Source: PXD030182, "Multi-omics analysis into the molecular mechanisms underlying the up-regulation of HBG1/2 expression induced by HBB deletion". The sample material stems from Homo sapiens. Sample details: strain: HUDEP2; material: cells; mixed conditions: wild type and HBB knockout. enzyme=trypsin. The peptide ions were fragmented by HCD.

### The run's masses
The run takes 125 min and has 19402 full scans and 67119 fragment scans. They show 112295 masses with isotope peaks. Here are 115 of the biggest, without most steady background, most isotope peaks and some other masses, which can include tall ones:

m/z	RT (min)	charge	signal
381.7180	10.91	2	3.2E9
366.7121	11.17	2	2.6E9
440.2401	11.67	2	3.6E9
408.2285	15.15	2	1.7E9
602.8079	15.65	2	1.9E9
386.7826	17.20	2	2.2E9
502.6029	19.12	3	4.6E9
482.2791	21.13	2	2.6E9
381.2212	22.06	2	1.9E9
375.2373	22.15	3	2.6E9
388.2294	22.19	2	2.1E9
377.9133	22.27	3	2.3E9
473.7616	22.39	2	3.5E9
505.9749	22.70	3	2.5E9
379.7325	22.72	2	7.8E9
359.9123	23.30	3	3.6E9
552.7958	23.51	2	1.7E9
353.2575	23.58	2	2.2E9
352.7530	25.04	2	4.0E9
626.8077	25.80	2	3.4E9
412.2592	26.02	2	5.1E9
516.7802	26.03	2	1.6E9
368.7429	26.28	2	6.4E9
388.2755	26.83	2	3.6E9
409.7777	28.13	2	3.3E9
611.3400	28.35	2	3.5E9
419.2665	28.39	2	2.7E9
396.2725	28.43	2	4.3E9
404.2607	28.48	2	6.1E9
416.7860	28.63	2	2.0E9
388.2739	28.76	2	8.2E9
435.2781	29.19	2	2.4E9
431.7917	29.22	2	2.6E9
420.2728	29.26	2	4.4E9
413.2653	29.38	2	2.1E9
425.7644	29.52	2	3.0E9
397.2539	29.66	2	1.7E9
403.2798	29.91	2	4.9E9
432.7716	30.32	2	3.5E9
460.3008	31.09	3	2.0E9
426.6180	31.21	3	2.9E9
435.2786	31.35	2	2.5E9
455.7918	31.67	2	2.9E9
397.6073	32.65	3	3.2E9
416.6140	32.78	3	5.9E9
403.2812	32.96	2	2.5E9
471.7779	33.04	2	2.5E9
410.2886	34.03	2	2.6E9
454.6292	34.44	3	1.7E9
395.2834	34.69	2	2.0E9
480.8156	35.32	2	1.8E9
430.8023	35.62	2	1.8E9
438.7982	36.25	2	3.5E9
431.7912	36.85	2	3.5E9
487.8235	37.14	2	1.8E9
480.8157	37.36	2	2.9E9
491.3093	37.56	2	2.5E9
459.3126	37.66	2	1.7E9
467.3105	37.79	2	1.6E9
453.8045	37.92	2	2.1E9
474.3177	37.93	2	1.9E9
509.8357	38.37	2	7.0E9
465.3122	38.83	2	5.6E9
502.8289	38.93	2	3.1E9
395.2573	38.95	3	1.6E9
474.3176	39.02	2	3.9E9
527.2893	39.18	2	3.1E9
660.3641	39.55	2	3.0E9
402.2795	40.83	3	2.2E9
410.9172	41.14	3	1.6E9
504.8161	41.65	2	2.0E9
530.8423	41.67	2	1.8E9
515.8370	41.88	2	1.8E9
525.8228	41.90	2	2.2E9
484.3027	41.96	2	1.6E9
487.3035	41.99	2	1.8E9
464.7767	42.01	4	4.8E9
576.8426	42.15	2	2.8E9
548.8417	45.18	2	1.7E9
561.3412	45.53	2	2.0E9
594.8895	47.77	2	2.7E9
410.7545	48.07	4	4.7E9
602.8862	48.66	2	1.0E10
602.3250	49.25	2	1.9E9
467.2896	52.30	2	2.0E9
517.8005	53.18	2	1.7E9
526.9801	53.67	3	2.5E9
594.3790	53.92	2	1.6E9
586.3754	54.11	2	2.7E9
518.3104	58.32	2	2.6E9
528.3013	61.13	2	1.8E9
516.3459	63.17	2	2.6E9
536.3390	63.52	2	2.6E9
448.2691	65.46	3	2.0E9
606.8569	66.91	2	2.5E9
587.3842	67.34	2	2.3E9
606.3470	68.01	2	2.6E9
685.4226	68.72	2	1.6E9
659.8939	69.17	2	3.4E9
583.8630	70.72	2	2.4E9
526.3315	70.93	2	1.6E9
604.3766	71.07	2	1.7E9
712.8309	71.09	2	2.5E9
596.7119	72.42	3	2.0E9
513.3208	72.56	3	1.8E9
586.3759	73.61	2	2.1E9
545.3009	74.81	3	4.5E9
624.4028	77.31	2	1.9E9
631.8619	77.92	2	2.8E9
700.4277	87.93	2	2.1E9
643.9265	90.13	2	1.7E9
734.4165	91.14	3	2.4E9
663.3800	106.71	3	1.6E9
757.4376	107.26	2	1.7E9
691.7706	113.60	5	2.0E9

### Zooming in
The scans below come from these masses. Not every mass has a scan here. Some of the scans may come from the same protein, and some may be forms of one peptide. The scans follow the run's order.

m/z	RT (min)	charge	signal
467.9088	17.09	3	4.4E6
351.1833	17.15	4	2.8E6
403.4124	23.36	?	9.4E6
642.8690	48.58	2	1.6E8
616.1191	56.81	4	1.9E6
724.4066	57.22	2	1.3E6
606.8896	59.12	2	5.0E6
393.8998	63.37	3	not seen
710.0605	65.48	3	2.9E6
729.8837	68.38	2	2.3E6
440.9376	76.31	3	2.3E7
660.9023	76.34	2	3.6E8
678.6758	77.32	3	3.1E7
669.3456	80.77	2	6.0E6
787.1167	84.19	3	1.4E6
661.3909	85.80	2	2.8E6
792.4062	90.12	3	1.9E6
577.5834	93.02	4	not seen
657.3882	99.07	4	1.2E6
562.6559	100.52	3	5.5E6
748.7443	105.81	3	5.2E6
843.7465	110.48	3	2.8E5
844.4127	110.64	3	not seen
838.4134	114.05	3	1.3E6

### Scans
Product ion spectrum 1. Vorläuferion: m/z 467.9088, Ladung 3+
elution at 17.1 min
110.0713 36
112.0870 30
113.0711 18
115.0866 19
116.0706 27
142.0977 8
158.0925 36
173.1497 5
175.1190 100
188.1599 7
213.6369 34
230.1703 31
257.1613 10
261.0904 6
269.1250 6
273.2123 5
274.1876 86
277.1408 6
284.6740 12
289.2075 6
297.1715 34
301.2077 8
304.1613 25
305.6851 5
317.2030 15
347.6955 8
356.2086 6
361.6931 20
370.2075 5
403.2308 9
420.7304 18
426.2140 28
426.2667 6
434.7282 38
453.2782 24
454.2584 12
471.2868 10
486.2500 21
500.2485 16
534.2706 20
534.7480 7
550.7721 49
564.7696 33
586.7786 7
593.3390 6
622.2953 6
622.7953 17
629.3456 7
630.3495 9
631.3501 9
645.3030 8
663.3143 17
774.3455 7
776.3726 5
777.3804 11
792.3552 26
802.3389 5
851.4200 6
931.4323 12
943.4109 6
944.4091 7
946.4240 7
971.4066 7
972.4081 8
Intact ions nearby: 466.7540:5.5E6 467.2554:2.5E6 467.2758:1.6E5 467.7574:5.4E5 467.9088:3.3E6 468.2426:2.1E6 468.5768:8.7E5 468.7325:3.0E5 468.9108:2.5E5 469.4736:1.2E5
Putative peptide: [TMT6plex]-SHREEMEVR (99%)
Ions assigned: 110.0713 is imm H, 112.0870 is imm R-NH3, 158.0925 is y1-NH3, 175.1190 is y1, 230.1703 is cleaved tag, 257.1613 is y2-NH3, 261.0904 is internal-EM, 274.1876 is y2, 289.2075 is a1, 297.1715 is b3-NH3²⁺, 305.6851 is b3²⁺, 317.2030 is b1, 361.6931 is b4-NH3²⁺, 370.2075 is b4²⁺, 403.2308 is y3, 426.2140 is b5-NH3²⁺, 426.2667 is a2, 434.7282 is b5²⁺, 454.2584 is b2, 500.2485 is b6²⁺, 534.2706 is y4, 534.7480 is y8-NH3²⁺, 564.7696 is b7²⁺, 593.3390 is b3-NH3, 645.3030 is y5-H2O, 663.3143 is y5, 774.3455 is y6-H2O, 792.3552 is y6, 851.4200 is b5-NH3, 931.4323 is y7-NH3

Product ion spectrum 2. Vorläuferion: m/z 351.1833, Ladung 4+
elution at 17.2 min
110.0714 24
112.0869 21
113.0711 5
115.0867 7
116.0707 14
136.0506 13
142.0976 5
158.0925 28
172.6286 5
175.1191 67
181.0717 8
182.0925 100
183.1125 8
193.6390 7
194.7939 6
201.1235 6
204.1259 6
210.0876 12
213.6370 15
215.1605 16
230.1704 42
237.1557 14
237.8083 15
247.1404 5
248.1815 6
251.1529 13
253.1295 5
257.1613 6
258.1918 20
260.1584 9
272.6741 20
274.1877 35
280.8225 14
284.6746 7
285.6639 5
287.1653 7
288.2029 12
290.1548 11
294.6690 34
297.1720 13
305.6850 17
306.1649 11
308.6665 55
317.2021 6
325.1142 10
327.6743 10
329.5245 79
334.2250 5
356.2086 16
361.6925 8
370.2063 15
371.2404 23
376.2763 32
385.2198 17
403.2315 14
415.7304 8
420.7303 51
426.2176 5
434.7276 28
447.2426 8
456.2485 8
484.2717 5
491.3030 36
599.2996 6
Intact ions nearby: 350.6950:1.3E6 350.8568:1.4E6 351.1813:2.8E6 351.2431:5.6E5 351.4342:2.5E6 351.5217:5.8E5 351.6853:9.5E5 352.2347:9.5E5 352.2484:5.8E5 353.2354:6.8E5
Same neutral mass as scan 1, in a different charge state and at about the same time. Recurring here: that scan's b1, b3²⁺, b4²⁺, b5²⁺, y1, y2 and y3.
Putative peptide: [TMT6plex]-SHREEMEVR (99%)
Ions assigned: 110.0714 is imm H, 112.0869 is imm R-NH3, 158.0925 is y1-NH3, 175.1191 is y1, 204.1259 is b3³⁺, 230.1704 is cleaved tag, 247.1404 is b4³⁺, 257.1613 is y2-NH3, 274.1877 is y2, 290.1548 is b5³⁺, 297.1720 is b3-NH3²⁺, 305.6850 is b3²⁺, 317.2021 is b1, 361.6925 is b4-NH3²⁺, 370.2063 is b4²⁺, 385.2198 is y3-H2O, 403.2315 is y3, 426.2176 is b5-NH3²⁺, 434.7276 is b5²⁺

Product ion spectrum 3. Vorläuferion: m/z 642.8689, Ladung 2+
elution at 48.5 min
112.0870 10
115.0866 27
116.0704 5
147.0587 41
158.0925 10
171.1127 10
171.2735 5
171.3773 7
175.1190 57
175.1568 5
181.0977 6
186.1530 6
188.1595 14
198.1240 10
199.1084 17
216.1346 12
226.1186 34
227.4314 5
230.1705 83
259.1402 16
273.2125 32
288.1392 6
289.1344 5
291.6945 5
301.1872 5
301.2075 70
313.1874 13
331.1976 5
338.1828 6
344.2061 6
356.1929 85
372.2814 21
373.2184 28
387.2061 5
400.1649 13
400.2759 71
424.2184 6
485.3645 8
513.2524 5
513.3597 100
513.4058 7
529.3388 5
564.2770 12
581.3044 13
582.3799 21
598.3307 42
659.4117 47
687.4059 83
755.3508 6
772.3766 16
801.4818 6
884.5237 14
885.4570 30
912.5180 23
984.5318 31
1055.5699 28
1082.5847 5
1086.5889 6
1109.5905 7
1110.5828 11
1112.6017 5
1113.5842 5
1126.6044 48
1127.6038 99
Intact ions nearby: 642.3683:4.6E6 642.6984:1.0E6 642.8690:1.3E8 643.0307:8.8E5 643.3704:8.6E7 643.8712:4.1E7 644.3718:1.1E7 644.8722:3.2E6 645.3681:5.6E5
Putative peptide: [+229.1629]-AVLC[+71.0371]PQPTR (90%)
Ions assigned: 112.0870 is imm R-NH3, 158.0925 is y1-NH3, 171.1127 is internal-PT-CO, 175.1190 is y1, 181.0977 is internal-PT-H2O, 198.1240 is internal-PQ-CO, 199.1084 is internal-PT, 226.1186 is internal-PQ, 230.1705 is cleaved tag, 259.1402 is y2-NH3, 273.2125 is a1, 288.1392 is internal-LC[+71.0371], 301.2075 is b1, 356.1929 is y3-NH3, 372.2814 is a2, 373.2184 is y3, 387.2061 is internal-VLC[+71.0371], 400.1649 is internal-C[+71.0371]PQ, 400.2759 is b2, 424.2184 is internal-PQPT, 485.3645 is a3, 513.2524 is internal-LC[+71.0371]PQ, 513.3597 is b3, 581.3044 is y5-NH3, 598.3307 is y5, 659.4117 is a4, 687.4059 is b4, 755.3508 is y6-NH3, 772.3766 is y6, 884.5237 is a6, 885.4570 is y7, 912.5180 is b6, 984.5318 is y8

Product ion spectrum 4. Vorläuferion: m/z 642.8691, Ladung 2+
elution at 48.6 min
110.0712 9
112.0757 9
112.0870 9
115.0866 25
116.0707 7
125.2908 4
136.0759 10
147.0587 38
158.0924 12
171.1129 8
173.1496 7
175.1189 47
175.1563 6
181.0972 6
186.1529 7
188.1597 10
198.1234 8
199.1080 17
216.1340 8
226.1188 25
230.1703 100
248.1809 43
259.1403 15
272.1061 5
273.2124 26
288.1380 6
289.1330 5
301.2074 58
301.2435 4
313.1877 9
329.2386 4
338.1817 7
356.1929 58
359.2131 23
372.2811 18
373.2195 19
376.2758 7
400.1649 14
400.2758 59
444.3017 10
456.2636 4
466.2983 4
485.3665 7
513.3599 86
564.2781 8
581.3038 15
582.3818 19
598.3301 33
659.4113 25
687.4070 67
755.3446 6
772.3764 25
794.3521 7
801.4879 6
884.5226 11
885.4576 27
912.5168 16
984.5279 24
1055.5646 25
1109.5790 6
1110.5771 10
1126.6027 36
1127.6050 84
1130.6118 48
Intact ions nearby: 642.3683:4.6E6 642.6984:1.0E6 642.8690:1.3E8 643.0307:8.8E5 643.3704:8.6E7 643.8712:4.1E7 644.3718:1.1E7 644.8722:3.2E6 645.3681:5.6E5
Same precursor as scan 3 and at about the same time. The peaks in common include that scan's b4, b6, y1, y3, y5, y6, y7 and y8.
Putative peptide: [+229.1629]-AVLC[+71.0371]PQPTR (90%)
Ions assigned: 112.0870 is imm R-NH3, 158.0924 is y1-NH3, 171.1129 is internal-PT-CO, 175.1189 is y1, 181.0972 is internal-PT-H2O, 198.1234 is internal-PQ-CO, 199.1080 is internal-PT, 226.1188 is internal-PQ, 230.1703 is cleaved tag, 259.1403 is y2-NH3, 272.1061 is internal-C[+71.0371]P, 273.2124 is a1, 288.1380 is internal-LC[+71.0371], 301.2074 is b1, 356.1929 is y3-NH3, 372.2811 is a2, 373.2195 is y3, 400.1649 is internal-C[+71.0371]PQ, 400.2758 is b2, 485.3665 is a3, 513.3599 is b3, 581.3038 is y5-NH3, 598.3301 is y5, 659.4113 is a4, 687.4070 is b4, 755.3446 is y6-NH3, 772.3764 is y6, 884.5226 is a6, 885.4576 is y7, 912.5168 is b6, 984.5279 is y8

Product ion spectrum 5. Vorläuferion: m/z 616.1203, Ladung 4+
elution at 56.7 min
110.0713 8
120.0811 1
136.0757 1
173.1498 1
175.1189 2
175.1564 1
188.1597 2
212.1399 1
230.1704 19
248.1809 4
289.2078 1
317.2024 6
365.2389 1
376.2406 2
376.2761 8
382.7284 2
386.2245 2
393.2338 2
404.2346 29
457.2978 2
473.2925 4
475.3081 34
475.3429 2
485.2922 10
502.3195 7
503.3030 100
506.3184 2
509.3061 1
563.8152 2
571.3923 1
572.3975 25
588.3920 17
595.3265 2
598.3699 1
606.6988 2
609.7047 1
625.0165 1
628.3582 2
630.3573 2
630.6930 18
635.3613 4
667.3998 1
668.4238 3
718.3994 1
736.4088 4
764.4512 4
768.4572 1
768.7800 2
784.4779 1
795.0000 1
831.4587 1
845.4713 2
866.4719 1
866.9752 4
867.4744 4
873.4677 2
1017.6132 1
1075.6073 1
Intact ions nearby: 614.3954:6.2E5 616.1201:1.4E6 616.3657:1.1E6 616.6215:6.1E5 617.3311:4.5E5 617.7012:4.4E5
Putative peptide: [TMT6plex]-YLETHPRPPK[TMT6plex]PDPVK[TMT6plex] (99%)
Ions assigned: 110.0713 is imm H, 136.0757 is imm Y, 230.1704 is cleaved tag, 365.2389 is a1, 376.2761 is y1, 393.2338 is b1, 475.3429 is y2, 506.3184 is b2, 563.8152 is b7²⁺, 572.3975 is y3, 609.7047 is y12³⁺, 630.6930 is b12³⁺, 635.3613 is b3, 667.3998 is internal-PK[TMT6plex]PD, 668.4238 is y8²⁺, 718.3994 is b4-H2O, 736.4088 is b4, 764.4512 is internal-PPK[TMT6plex]PD, 784.4779 is y5, 795.0000 is y10²⁺, 845.4713 is a5, 873.4677 is b5

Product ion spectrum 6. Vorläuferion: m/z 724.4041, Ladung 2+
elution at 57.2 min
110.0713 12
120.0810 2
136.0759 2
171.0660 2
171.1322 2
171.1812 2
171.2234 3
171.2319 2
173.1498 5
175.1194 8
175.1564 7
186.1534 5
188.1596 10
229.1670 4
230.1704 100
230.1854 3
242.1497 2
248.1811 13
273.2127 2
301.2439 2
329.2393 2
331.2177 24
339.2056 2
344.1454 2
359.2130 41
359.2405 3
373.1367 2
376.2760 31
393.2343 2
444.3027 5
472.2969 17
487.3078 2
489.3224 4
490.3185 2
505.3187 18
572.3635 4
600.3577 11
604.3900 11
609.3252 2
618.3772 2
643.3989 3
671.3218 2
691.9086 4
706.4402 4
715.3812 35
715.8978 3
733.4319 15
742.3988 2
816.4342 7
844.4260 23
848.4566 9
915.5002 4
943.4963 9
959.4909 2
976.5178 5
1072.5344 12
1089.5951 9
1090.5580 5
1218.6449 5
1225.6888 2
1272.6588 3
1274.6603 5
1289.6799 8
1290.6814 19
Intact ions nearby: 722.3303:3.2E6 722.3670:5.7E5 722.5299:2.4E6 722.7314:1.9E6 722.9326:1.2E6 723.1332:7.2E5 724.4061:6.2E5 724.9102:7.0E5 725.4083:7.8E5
Putative peptide: [TMT6plex]-ELQN[Deamidated]EVEK[TMT6plex] (99%)
Ions assigned: 230.1704 is cleaved tag, 242.1497 is internal-LQ, 331.2177 is a1, 344.1454 is internal-N[Deamidated]EV, 359.2130 is b1, 373.1367 is internal-QN[Deamidated]E, 376.2760 is y1, 444.3027 is a2, 472.2969 is b2, 487.3078 is y2-H2O, 505.3187 is y2, 572.3635 is a3, 600.3577 is b3, 604.3900 is y3, 715.3812 is b4, 715.8978 is precursor-NH3²⁺, 733.4319 is y4, 816.4342 is a5, 844.4260 is b5, 848.4566 is y5, 915.5002 is a6, 943.4963 is b6, 959.4909 is y6-NH3, 976.5178 is y6, 1072.5344 is b7, 1089.5951 is y7

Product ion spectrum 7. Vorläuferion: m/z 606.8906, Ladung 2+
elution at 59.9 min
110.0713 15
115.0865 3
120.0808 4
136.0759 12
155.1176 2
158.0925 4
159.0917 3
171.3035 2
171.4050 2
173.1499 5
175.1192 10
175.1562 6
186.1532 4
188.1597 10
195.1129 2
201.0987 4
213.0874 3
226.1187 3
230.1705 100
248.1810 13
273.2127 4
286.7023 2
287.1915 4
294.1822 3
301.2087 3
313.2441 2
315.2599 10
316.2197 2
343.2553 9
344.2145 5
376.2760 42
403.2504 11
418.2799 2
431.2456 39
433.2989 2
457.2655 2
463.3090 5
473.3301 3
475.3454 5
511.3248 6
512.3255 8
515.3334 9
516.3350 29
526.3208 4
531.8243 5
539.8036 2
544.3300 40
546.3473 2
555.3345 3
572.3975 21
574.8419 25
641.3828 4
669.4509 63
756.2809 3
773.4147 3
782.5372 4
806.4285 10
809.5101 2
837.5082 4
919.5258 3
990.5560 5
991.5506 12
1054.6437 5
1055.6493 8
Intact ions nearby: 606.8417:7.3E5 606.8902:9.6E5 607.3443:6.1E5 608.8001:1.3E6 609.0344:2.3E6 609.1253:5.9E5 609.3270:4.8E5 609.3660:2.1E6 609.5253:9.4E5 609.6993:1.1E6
Putative peptide: [TMT6plex]-GGSLPPVK[TMT6plex] (99%)
Ions assigned: 230.1705 is cleaved tag, 287.1915 is b1, 294.1822 is internal-PPV, 316.2197 is a2, 344.2145 is b2, 376.2760 is y1, 403.2504 is a3, 431.2456 is b3, 475.3454 is y2, 516.3350 is a4, 526.3208 is b4-H2O, 544.3300 is b4, 572.3975 is y3, 641.3828 is b5, 669.4509 is y4, 782.5372 is y5, 809.5101 is a7, 837.5082 is b7

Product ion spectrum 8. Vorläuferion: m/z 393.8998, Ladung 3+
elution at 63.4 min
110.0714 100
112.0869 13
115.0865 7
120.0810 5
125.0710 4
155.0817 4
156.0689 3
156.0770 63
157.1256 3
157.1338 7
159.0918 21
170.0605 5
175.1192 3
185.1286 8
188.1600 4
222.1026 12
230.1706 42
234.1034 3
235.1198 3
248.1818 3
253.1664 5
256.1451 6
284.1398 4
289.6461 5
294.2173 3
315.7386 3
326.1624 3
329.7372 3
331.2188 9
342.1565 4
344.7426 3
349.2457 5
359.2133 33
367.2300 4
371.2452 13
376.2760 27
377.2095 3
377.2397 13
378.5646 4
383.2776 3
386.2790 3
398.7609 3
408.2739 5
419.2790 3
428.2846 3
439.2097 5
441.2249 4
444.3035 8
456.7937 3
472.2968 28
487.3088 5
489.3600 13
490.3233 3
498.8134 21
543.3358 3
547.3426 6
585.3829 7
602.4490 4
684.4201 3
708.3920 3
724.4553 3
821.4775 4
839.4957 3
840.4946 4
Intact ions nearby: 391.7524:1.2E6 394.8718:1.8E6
Putative peptide: [TMT6plex]-EILRPWH (85%) or [TMT6plex]-ELIRPWH (10%)
Ions assigned for the leading candidate: 110.0714 is imm H, 112.0869 is imm R-NH3, 156.0770 is y1, 159.0918 is imm W, 230.1706 is cleaved tag, 256.1451 is internal-PW-CO, 284.1398 is internal-PW, 289.6461 is y4-NH3²⁺, 331.2188 is a1, 342.1565 is y2, 359.2133 is b1, 371.2452 is b4²⁺, 383.2776 is internal-ILR, 439.2097 is y3, 444.3035 is a2, 472.2968 is b2, 585.3829 is b3, 708.3920 is y5, 724.4553 is b4-NH3, 821.4775 is y6

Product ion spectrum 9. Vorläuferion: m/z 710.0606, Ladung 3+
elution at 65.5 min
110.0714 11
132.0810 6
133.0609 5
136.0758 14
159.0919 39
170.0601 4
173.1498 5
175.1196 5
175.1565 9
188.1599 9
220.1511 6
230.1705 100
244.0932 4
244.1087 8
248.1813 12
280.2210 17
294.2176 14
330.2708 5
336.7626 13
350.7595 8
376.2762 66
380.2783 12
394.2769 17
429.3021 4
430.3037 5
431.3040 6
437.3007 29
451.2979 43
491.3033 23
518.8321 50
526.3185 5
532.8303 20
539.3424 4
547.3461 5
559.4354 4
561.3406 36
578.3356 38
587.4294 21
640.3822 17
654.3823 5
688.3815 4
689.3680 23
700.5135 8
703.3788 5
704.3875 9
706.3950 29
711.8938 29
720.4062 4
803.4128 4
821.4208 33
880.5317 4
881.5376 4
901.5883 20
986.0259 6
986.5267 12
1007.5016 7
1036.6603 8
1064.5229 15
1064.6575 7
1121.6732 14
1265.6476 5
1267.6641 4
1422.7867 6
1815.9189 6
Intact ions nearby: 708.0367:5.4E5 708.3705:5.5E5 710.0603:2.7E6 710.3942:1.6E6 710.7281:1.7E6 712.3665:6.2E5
Putative peptide: [TMT6plex]-K[TMT6plex]ISNYGWDQSDK[TMT6plex] (99%)
Ions assigned: 136.0758 is imm Y, 159.0919 is imm W, 230.1705 is cleaved tag, 244.0932 is internal-DQ, 244.1087 is internal-GW, 294.2176 is b1²⁺, 350.7595 is b2²⁺, 376.2762 is y1, 394.2769 is b3²⁺, 451.2979 is b4²⁺, 491.3033 is y2, 532.8303 is b5²⁺, 559.4354 is a1, 561.3406 is b6²⁺, 578.3356 is y3, 587.4294 is b1, 654.3823 is b7²⁺, 688.3815 is y4-H2O, 689.3680 is y4-NH3, 700.5135 is b2, 703.3788 is b8-NH3²⁺, 704.3875 is precursor-NH3³⁺, 706.3950 is y4, 711.8938 is b8²⁺, 803.4128 is y5-H2O, 821.4208 is y5, 901.5883 is b4, 1007.5016 is y6, 1036.6603 is a5, 1064.5229 is y7, 1064.6575 is b5, 1121.6732 is b6, 1422.7867 is b8

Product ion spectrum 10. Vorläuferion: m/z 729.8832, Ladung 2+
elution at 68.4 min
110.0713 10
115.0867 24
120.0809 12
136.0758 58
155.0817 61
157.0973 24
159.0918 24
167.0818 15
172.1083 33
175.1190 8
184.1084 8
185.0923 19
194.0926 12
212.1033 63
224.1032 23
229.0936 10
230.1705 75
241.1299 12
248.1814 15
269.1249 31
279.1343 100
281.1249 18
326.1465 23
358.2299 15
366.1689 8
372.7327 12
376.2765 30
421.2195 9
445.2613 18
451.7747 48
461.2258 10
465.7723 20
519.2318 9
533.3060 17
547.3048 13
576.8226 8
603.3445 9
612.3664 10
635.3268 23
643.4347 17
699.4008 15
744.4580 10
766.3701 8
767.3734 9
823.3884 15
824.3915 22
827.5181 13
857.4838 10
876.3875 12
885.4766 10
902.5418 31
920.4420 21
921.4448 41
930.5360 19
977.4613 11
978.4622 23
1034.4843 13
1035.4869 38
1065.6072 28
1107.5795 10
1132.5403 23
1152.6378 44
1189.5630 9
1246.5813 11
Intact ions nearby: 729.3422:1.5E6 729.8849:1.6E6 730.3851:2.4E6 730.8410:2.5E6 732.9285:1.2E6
Putative peptide: unassigned

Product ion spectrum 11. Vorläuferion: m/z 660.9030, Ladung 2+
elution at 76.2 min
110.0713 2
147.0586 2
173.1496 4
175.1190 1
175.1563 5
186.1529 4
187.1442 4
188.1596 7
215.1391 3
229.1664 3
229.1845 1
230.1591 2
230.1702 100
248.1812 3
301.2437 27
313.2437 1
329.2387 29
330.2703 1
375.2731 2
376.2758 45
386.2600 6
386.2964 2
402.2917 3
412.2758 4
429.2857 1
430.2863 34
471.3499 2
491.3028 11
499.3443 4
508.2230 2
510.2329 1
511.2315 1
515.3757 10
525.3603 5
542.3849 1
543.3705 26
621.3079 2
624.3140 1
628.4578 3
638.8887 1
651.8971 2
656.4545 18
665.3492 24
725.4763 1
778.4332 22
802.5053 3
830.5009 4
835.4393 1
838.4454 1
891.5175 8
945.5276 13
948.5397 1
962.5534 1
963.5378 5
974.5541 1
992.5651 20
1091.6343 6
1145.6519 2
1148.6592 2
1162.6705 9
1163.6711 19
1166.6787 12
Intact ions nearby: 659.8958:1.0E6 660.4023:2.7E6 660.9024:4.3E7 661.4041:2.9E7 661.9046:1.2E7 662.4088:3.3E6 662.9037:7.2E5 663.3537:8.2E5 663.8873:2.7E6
Putative peptide: [+229.1629]-VTILC[+71.0371]DK[+229.1629] (90%)
Ions assigned: 187.1442 is internal-TI-CO, 215.1391 is internal-TI, 230.1702 is cleaved tag, 301.2437 is a1, 329.2387 is b1, 376.2758 is y1, 402.2917 is a2, 412.2758 is b2-H2O, 430.2863 is b2, 491.3028 is y2, 515.3757 is a3, 525.3603 is b3-H2O, 543.3705 is b3, 628.4578 is a4, 651.8971 is precursor-H2O²⁺, 656.4545 is b4, 665.3492 is y3, 778.4332 is y4, 802.5053 is a5, 830.5009 is b5, 891.5175 is y5, 945.5276 is b6, 974.5541 is y6-H2O, 992.5651 is y6

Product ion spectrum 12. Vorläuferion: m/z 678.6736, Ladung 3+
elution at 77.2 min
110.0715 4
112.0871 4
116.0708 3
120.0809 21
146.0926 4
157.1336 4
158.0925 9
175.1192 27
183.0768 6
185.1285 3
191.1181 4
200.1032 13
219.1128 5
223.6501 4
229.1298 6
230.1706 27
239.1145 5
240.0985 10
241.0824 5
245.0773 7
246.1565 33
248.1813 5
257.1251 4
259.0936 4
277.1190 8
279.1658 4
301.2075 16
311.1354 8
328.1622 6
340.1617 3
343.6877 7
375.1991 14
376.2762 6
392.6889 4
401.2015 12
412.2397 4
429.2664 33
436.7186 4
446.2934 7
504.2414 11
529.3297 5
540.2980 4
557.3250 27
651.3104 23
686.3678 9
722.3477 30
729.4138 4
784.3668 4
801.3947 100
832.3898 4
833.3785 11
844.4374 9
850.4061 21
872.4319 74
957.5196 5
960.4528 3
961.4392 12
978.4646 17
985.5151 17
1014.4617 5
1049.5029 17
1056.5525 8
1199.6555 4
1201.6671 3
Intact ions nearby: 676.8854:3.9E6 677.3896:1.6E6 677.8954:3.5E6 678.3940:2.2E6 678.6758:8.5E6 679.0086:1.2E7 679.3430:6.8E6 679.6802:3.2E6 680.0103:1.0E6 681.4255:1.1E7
Putative peptide: [TMT6plex]-AQQEDALAQQAFEEAR (99%)
Ions assigned: 112.0871 is imm R-NH3, 120.0809 is imm F, 157.1336 is internal-AL-CO, 158.0925 is y1-NH3, 175.1192 is y1, 185.1285 is internal-AL, 191.1181 is internal-AF-CO, 200.1032 is internal-AQ, 219.1128 is internal-AF, 229.1298 is y2-NH3, 230.1706 is cleaved tag, 241.0824 is internal-EE-H2O, 245.0773 is internal-ED, 246.1565 is y2, 257.1251 is internal-QQ, 259.0936 is internal-EE, 277.1190 is internal-FE, 301.2075 is b1, 328.1622 is internal-AQQ, 375.1991 is y3, 412.2397 is b2-NH3, 429.2664 is b2, 504.2414 is y4, 529.3297 is a3, 540.2980 is b3-NH3, 557.3250 is b3, 651.3104 is y5, 686.3678 is b4, 722.3477 is y6, 784.3668 is b5-NH3, 801.3947 is b5, 832.3898 is y7-H2O, 833.3785 is y7-NH3, 844.4374 is a6, 850.4061 is y7, 872.4319 is b6, 957.5196 is a7, 960.4528 is y8-H2O, 961.4392 is y8-NH3, 978.4646 is y8, 985.5151 is b7, 1049.5029 is y9, 1056.5525 is b8

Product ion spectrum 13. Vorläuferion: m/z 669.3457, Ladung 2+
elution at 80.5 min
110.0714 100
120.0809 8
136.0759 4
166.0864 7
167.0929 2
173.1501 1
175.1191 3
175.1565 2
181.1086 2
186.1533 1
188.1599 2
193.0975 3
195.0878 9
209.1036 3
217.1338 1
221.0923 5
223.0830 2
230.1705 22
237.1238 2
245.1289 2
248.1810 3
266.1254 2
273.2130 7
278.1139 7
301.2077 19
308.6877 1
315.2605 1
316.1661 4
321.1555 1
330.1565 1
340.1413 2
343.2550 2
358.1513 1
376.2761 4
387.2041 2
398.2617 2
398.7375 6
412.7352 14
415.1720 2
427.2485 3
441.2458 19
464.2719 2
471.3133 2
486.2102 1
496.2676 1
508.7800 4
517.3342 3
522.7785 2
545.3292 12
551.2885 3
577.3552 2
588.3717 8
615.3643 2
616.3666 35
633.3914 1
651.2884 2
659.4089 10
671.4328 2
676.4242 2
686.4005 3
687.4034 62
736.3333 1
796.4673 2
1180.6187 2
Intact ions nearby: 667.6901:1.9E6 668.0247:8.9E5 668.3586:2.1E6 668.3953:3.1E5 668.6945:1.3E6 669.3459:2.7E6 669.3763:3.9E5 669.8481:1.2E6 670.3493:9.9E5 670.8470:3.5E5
Putative peptide: [TMT6plex]-APFAAHGYGAF (99%)
Ions assigned: 110.0714 is imm H, 120.0809 is imm F, 136.0759 is imm Y, 166.0864 is y1, 167.0929 is internal-HG-CO, 181.1086 is internal-AH-CO, 193.0975 is internal-GY-CO, 195.0878 is internal-HG, 209.1036 is internal-AH, 217.1338 is internal-PF-CO, 221.0923 is internal-GY, 230.1705 is cleaved tag, 237.1238 is y2, 245.1289 is internal-PF, 266.1254 is internal-AHG, 273.2130 is a1, 278.1139 is internal-GYG, 301.2077 is b1, 316.1661 is internal-PFA, 358.1513 is internal-HGY, 387.2041 is internal-PFAA, 398.2617 is b2, 412.7352 is b6²⁺, 415.1720 is internal-HGYG, 441.2458 is b7²⁺, 517.3342 is a3, 522.7785 is b8²⁺, 545.3292 is b3, 551.2885 is b9²⁺, 588.3717 is a4, 616.3666 is b4, 651.2884 is y6, 659.4089 is a5, 687.4034 is b5

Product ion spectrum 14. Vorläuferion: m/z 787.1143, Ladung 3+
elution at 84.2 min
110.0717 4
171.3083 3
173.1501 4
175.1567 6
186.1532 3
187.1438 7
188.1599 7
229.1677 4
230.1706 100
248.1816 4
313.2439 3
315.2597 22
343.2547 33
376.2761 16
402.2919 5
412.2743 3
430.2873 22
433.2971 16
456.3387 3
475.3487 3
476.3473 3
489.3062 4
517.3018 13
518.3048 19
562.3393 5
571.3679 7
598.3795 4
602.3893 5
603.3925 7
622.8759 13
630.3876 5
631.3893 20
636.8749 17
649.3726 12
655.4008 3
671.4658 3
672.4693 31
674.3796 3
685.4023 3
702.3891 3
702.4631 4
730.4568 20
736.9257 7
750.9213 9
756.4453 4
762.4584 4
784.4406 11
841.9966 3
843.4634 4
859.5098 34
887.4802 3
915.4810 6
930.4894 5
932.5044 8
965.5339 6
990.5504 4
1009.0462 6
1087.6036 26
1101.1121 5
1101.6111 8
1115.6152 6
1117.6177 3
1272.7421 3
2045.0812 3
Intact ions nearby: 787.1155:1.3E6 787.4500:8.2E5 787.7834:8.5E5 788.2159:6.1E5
Putative peptide: [TMT6plex]-LSPAGEMK[TMT6plex]PMPLSEGK[TMT6plex] (99%)
Ions assigned: 230.1706 is cleaved tag, 315.2597 is a1, 343.2547 is b1, 376.2761 is y1, 402.2919 is a2, 412.2743 is b2-H2O, 430.2873 is b2, 433.2971 is y2, 489.3062 is internal-MK[TMT6plex], 562.3393 is y3, 598.3795 is b4, 636.8749 is b8²⁺, 649.3726 is y4, 655.4008 is b5, 685.4023 is b9²⁺, 750.9213 is b10²⁺, 756.4453 is a6, 762.4584 is y5, 784.4406 is b6, 843.4634 is internal-PAGEMK[TMT6plex], 859.5098 is y6, 915.4810 is b7, 965.5339 is y14²⁺, 990.5504 is y7, 1009.0462 is y15²⁺, 1087.6036 is y8, 1272.7421 is b8

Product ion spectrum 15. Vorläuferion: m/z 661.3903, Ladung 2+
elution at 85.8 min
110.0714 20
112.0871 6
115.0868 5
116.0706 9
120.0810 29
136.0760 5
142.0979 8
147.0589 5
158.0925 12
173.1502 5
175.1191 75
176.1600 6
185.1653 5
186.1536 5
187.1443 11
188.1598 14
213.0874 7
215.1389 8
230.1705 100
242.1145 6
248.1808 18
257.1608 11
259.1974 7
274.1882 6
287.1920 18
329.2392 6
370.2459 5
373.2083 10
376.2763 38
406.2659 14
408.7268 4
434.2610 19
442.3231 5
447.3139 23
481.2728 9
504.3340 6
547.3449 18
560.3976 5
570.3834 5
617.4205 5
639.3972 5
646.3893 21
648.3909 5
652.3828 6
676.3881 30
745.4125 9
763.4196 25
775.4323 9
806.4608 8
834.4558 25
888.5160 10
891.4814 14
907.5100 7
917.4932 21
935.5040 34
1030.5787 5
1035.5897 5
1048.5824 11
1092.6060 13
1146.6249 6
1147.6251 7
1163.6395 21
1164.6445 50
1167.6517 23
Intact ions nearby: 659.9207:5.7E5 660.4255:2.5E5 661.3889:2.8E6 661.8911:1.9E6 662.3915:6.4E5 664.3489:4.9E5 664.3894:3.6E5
Putative peptide: [TMT6plex]-GFLESATLVR (99%)
Ions assigned: 112.0871 is imm R-NH3, 120.0810 is imm F, 158.0925 is y1-NH3, 175.1191 is y1, 187.1443 is internal-TL-CO, 215.1389 is internal-TL, 230.1705 is cleaved tag, 257.1608 is y2-NH3, 259.1974 is a1, 274.1882 is y2, 287.1920 is b1, 370.2459 is y3-NH3, 373.2083 is internal-SATL, 406.2659 is a2, 434.2610 is b2, 547.3449 is b3, 646.3893 is y6, 648.3909 is a4, 652.3828 is precursor-H2O²⁺, 676.3881 is b4, 745.4125 is b5-H2O, 763.4196 is b5, 775.4323 is y7, 806.4608 is a6, 834.4558 is b6, 888.5160 is y8, 907.5100 is a7, 917.4932 is b7-H2O, 935.5040 is b7, 1030.5787 is b8-H2O, 1035.5897 is y9, 1048.5824 is b8

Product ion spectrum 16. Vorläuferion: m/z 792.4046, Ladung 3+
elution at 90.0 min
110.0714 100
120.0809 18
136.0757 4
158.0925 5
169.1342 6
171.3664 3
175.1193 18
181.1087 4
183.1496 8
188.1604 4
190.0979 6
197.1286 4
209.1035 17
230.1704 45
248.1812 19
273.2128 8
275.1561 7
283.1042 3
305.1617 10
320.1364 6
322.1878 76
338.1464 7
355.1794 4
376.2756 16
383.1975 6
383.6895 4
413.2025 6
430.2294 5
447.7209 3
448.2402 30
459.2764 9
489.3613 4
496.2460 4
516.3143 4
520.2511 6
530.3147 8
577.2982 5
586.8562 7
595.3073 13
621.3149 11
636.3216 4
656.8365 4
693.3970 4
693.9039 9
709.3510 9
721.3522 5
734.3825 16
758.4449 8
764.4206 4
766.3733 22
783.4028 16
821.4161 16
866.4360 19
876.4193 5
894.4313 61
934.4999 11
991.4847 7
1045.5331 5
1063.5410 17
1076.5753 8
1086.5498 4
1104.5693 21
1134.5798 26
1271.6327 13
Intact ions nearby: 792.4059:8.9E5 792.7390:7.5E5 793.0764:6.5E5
Putative peptide: none found

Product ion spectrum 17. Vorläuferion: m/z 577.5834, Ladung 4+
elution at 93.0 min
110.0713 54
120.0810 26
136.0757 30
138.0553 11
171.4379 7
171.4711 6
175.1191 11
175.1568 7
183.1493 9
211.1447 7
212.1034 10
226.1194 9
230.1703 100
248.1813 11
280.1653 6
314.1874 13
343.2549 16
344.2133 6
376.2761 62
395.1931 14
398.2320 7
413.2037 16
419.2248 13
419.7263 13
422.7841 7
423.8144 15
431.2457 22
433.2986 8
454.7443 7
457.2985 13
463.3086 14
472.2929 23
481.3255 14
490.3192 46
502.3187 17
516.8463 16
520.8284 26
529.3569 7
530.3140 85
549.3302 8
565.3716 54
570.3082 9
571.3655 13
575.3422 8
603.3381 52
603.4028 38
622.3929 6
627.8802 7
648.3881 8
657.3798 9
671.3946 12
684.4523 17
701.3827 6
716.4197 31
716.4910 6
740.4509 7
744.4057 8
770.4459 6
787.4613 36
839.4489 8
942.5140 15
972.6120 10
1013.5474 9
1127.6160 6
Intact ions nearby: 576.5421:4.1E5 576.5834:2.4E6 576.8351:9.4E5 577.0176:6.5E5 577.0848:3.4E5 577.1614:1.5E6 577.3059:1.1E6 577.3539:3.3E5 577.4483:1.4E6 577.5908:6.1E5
Putative peptide: [TMT6plex]-LEMIAM[Oxidation]ENPADLK[TMT6plex]K[TMT6plex] with an M+1 precursor (99%)
Ions assigned: 230.1703 is cleaved tag, 343.2549 is b1, 376.2761 is y1, 423.8144 is y3²⁺, 472.2929 is b2, 481.3255 is y4²⁺, 516.8463 is y5²⁺, 565.3716 is y6²⁺, 575.3422 is a3, 603.3381 is b3, 622.3929 is y7²⁺, 716.4197 is b4, 787.4613 is b5

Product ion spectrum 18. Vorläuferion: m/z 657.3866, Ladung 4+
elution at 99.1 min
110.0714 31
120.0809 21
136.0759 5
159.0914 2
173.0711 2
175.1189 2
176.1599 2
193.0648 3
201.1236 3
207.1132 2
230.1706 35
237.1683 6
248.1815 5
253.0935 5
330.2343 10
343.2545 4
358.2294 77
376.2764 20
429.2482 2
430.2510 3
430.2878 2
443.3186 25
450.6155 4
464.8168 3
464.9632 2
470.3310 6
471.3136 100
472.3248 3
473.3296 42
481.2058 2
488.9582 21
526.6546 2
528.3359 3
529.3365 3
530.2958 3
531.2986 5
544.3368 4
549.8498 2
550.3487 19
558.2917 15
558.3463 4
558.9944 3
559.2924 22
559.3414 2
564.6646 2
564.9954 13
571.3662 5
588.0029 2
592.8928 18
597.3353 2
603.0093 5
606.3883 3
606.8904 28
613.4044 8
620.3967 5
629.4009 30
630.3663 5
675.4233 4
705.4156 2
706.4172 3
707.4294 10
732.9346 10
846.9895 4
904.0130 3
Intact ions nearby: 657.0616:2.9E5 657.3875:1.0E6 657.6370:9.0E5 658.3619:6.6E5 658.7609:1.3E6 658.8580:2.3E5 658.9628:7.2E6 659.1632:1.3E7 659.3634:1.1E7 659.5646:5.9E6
Putative peptide: [TMT6plex]-IIDK[TMT6plex]NGIHDLDNISFPK[TMT6plex] (99%)
Ions assigned: 110.0714 is imm H, 120.0809 is imm F, 230.1706 is cleaved tag, 237.1683 is y2²⁺, 343.2545 is b1, 376.2764 is y1, 450.6155 is b8³⁺, 464.8168 is b4²⁺, 473.3296 is y2, 481.2058 is internal-HDLD, 488.9582 is b9³⁺, 526.6546 is b10³⁺, 550.3487 is b6²⁺, 564.9954 is b11³⁺, 571.3662 is b3, 603.0093 is b12³⁺, 606.8904 is b7²⁺, 620.3967 is y3, 675.4233 is b8²⁺, 707.4294 is y4, 732.9346 is b9²⁺, 846.9895 is b11²⁺, 904.0130 is b12²⁺

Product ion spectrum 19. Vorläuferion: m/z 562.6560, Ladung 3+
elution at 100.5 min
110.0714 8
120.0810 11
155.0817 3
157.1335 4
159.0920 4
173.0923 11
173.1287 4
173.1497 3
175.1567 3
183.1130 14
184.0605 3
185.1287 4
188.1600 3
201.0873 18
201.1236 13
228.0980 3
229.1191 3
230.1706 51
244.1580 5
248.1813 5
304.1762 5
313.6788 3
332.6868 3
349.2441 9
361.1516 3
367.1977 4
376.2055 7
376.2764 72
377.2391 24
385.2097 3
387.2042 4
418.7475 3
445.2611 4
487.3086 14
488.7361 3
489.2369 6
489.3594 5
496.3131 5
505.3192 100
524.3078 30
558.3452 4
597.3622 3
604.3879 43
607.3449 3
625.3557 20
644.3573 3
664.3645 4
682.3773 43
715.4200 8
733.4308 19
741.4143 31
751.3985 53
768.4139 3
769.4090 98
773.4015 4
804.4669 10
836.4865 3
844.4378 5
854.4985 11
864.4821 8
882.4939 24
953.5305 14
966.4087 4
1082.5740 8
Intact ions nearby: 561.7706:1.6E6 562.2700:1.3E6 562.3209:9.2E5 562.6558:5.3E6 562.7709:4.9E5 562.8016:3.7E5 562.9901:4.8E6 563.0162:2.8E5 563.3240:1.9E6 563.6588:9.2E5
Putative peptide: [TMT6plex]-FFTGSLAEVEK[TMT6plex] (99%)
Ions assigned: 120.0810 is imm F, 157.1335 is internal-LA-CO, 173.0923 is internal-AE-CO, 173.1287 is internal-SL-CO, 183.1130 is internal-SL-H2O, 185.1287 is internal-LA, 201.0873 is internal-AE, 201.1236 is internal-SL, 229.1191 is internal-EV, 230.1706 is cleaved tag, 244.1580 is y2-H2O²⁺, 349.2441 is a1, 376.2764 is y1, 377.2391 is b1, 487.3086 is y2-H2O, 496.3131 is a2, 505.3192 is y2, 524.3078 is b2, 597.3622 is a3, 604.3879 is y3, 607.3449 is b3-H2O, 625.3557 is b3, 664.3645 is b4-H2O, 682.3773 is b4, 715.4200 is y4-H2O, 733.4308 is y4, 741.4143 is a5, 751.3985 is b5-H2O, 769.4090 is b5, 804.4669 is y5, 854.4985 is a6, 864.4821 is b6-H2O, 882.4939 is b6, 953.5305 is b7, 1082.5740 is b8

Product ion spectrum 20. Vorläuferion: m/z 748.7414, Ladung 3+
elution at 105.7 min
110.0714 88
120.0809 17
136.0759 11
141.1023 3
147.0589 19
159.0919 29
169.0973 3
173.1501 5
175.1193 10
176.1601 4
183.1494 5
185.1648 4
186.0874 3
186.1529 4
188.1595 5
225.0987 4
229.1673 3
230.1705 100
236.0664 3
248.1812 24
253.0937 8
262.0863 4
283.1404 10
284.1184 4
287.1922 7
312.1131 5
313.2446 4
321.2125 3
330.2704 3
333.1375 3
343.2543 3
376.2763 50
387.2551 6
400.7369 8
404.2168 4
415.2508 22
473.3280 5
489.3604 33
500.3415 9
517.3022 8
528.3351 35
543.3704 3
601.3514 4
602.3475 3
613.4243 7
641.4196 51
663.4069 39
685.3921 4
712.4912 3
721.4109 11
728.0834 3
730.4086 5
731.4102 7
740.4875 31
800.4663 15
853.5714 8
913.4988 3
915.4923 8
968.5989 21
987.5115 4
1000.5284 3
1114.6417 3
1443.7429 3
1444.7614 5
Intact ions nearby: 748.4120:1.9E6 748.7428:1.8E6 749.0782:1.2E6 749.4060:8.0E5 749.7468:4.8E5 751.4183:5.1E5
Putative peptide: [+229.1629]-GQLLVLDC[+71.0371]WDHC[+71.0371]IK[+229.1629] with an M+1 precursor (90%)
Ions assigned: 110.0714 is imm H, 159.0919 is imm W, 225.0987 is internal-DH-CO, 230.1705 is cleaved tag, 253.0937 is internal-DH, 284.1184 is internal-HC[+71.0371]-CO, 287.1922 is b1, 312.1131 is internal-HC[+71.0371], 376.2763 is y1, 387.2551 is a2, 400.7369 is y4²⁺, 415.2508 is b2, 489.3604 is y2, 500.3415 is a3, 528.3351 is b3, 613.4243 is a4, 641.4196 is b4, 663.4069 is y3, 712.4912 is a5, 740.4875 is b5, 800.4663 is y4, 853.5714 is b6, 915.4923 is y5, 968.5989 is b7, 1443.7429 is b10

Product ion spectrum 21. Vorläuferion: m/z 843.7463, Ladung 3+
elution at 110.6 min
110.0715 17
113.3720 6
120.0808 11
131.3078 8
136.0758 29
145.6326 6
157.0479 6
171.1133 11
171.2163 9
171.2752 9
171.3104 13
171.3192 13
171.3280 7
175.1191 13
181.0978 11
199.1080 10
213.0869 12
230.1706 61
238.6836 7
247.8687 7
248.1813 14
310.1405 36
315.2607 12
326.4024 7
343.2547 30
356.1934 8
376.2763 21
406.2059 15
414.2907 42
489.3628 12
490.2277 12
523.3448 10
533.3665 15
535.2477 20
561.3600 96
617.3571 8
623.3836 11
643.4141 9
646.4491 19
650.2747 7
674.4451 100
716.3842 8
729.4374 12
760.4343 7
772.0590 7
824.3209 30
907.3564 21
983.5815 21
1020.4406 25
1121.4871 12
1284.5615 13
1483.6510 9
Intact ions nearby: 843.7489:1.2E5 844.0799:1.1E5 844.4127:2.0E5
Putative peptide: [+229.1629]-LAFLPPDPTYTLM[+15.9949]C[+71.0371]DESGSR (90%)
Ions assigned: 120.0808 is imm F, 136.0758 is imm Y, 171.1133 is internal-PT-CO, 175.1191 is y1, 181.0978 is internal-PT-H2O, 199.1080 is internal-PT, 213.0869 is internal-PD, 230.1706 is cleaved tag, 310.1405 is internal-PPD, 315.2607 is a1, 343.2547 is b1, 406.2059 is y4, 414.2907 is b2, 533.3665 is a3, 535.2477 is y5, 561.3600 is b3, 646.4491 is a4, 650.2747 is y6, 674.4451 is b4, 824.3209 is y7, 907.3564 is y8-CH4SO, 983.5815 is b7, 1020.4406 is y9-CH4SO, 1121.4871 is y10-CH4SO, 1284.5615 is y11-CH4SO

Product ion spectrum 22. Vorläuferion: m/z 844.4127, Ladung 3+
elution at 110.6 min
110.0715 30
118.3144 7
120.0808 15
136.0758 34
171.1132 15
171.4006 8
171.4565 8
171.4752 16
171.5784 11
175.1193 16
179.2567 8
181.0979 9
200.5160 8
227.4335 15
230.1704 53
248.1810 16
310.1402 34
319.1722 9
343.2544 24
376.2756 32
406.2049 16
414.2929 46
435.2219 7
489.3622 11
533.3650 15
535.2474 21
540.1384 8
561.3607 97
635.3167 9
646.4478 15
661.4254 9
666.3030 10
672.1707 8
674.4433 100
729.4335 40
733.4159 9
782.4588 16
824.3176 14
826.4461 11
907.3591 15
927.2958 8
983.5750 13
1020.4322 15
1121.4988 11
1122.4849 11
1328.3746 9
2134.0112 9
Putative peptide: [+229.1629]-LAFLPPDPTYTLM[+15.9949]C[+71.0371]DESGSR with an M+2 precursor (90%)
Ions assigned: 120.0808 is imm F, 136.0758 is imm Y, 175.1193 is y1, 230.1704 is cleaved tag, 310.1402 is internal-PPD, 319.1722 is y3, 343.2544 is b1, 406.2049 is y4, 414.2929 is b2, 533.3650 is a3, 535.2474 is y5, 561.3607 is b3, 646.4478 is a4, 674.4433 is b4, 824.3176 is y7, 907.3591 is y8-CH4SO, 983.5750 is b7

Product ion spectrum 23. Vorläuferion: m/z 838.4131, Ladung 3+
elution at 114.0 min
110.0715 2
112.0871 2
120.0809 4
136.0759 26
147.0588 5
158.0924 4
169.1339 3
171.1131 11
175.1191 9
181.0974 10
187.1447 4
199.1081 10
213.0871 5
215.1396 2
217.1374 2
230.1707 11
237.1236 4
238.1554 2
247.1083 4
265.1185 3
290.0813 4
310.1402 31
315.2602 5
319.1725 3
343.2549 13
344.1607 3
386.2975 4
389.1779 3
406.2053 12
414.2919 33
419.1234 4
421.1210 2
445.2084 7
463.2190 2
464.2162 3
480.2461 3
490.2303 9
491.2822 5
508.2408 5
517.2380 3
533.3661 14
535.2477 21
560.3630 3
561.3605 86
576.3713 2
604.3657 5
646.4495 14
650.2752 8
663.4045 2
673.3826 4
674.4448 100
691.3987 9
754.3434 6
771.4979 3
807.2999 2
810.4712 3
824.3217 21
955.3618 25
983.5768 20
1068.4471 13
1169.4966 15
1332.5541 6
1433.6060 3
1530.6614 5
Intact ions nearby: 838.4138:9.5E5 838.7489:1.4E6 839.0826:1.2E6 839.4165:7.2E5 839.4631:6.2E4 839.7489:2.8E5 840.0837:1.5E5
Against scan 21, the neutral mass is about 16.00 Da lighter. Recurring here: that scan's b3, b4, b7, y1, y4, y5, y6 and y7.
Putative peptide: [+229.1629]-LAFLPPDPTYTLMC[+71.0371]DESGSR (90%)
Ions assigned: 112.0871 is imm R-NH3, 120.0809 is imm F, 136.0759 is imm Y, 158.0924 is y1-NH3, 171.1131 is internal-PT-CO, 175.1191 is y1, 181.0974 is internal-PT-H2O, 187.1447 is internal-TL-CO, 199.1081 is internal-PT, 213.0871 is internal-PD, 215.1396 is internal-TL, 230.1707 is cleaved tag, 237.1236 is internal-TY-CO, 247.1083 is internal-TY-H2O, 265.1185 is internal-TY, 290.0813 is internal-C[+71.0371]D, 310.1402 is internal-PPD, 315.2602 is a1, 319.1725 is y3, 343.2549 is b1, 386.2975 is a2, 389.1779 is y4-NH3, 406.2053 is y4, 414.2919 is b2, 419.1234 is internal-C[+71.0371]DE, 421.1210 is internal-MC[+71.0371]D, 463.2190 is internal-PTYT, 508.2408 is internal-PPDPT, 517.2380 is y5-H2O, 533.3661 is a3, 535.2477 is y5, 561.3605 is b3, 646.4495 is a4, 650.2752 is y6, 674.4448 is b4, 771.4979 is b5, 807.2999 is y7-NH3, 824.3217 is y7, 955.3618 is y8, 983.5768 is b7, 1068.4471 is y9, 1169.4966 is y10, 1332.5541 is y11, 1433.6060 is y12, 1530.6614 is y13

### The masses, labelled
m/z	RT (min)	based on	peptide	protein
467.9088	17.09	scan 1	[TMT6plex]-SHREEMEVR	CBFB
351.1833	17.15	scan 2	[TMT6plex]-SHREEMEVR	CBFB
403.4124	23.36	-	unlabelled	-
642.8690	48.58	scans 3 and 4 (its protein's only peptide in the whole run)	[+229.1629]-AVLC[+71.0371]PQPTR	RAC2 (rests on one peptide)
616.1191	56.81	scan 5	[TMT6plex]-YLETHPRPPK[TMT6plex]PDPVK[TMT6plex]	MTA1
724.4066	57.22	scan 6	[TMT6plex]-ELQN[Deamidated]EVEK[TMT6plex]	PABPN1 (or a close relative)
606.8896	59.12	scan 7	[TMT6plex]-GGSLPPVK[TMT6plex]	MTA1
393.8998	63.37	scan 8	[TMT6plex]-EILRPWH	MTA1 (or a close relative)
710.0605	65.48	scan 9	[TMT6plex]-K[TMT6plex]ISNYGWDQSDK[TMT6plex]	CACYBP
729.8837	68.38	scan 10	unlabelled	-
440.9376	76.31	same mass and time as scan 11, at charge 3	[+229.1629]-VTILC[+71.0371]DK[+229.1629]	PABPN1 (or a close relative)
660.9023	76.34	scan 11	[+229.1629]-VTILC[+71.0371]DK[+229.1629]	PABPN1 (or a close relative)
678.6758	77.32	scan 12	[TMT6plex]-AQQEDALAQQAFEEAR	CBFB
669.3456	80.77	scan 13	[TMT6plex]-APFAAHGYGAF	PSMB2
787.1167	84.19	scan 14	[TMT6plex]-LSPAGEMK[TMT6plex]PMPLSEGK[TMT6plex]	BCL2L13
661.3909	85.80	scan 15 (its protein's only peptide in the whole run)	[TMT6plex]-GFLESATLVR	ZNF672 (rests on one peptide)
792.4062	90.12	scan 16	unlabelled	-
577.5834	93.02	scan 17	[TMT6plex]-LEMIAM[Oxidation]ENPADLK[TMT6plex]K[TMT6plex] with an M+1 precursor	UBE3A
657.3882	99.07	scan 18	[TMT6plex]-IIDK[TMT6plex]NGIHDLDNISFPK[TMT6plex]	PSMB2
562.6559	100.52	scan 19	[TMT6plex]-FFTGSLAEVEK[TMT6plex]	TRIM32
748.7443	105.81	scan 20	[+229.1629]-GQLLVLDC[+71.0371]WDHC[+71.0371]IK[+229.1629] with an M+1 precursor	TRIM32
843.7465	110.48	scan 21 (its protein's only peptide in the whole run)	[+229.1629]-LAFLPPDPTYTLM[+15.9949]C[+71.0371]DESGSR	ABHD17B (rests on one peptide)
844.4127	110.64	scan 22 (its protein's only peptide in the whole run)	[+229.1629]-LAFLPPDPTYTLM[+15.9949]C[+71.0371]DESGSR with an M+2 precursor	ABHD17B (rests on one peptide)
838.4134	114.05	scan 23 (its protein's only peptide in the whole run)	[+229.1629]-LAFLPPDPTYTLMC[+71.0371]DESGSR	ABHD17B (rests on one peptide)

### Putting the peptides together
- Scans 1, 2 and 12: 2 peptides of Core-binding factor subunit beta (CBFB, Q13951). These scans cover residues 132-147 and 159-167 of its 182 residues.
- Scans 5, 7 and 8: 3 peptides of Metastasis-associated protein MTA1 (MTA1, Q13330). These scans cover residues 488-494, 540-554 and 637-644 of its 715 residues. 1 of the peptides could also come from a close relative.
- Scans 6 and 11: 2 peptides of Polyadenylate-binding protein 2 (PABPN1, Q86U42). These scans cover residues 138-145 and 201-207 of its 306 residues. Each could also come from a close relative.
- Scans 13 and 18: 2 peptides of Proteasome subunit beta type-2 (PSMB2, P49721). These scans cover residues 127-137 and 182-198 of its 201 residues.
- Scans 19 and 20: 2 peptides of E3 ubiquitin-protein ligase TRIM32 (TRIM32, Q13049). These scans cover residues 205-215 and 628-641 of its 653 residues.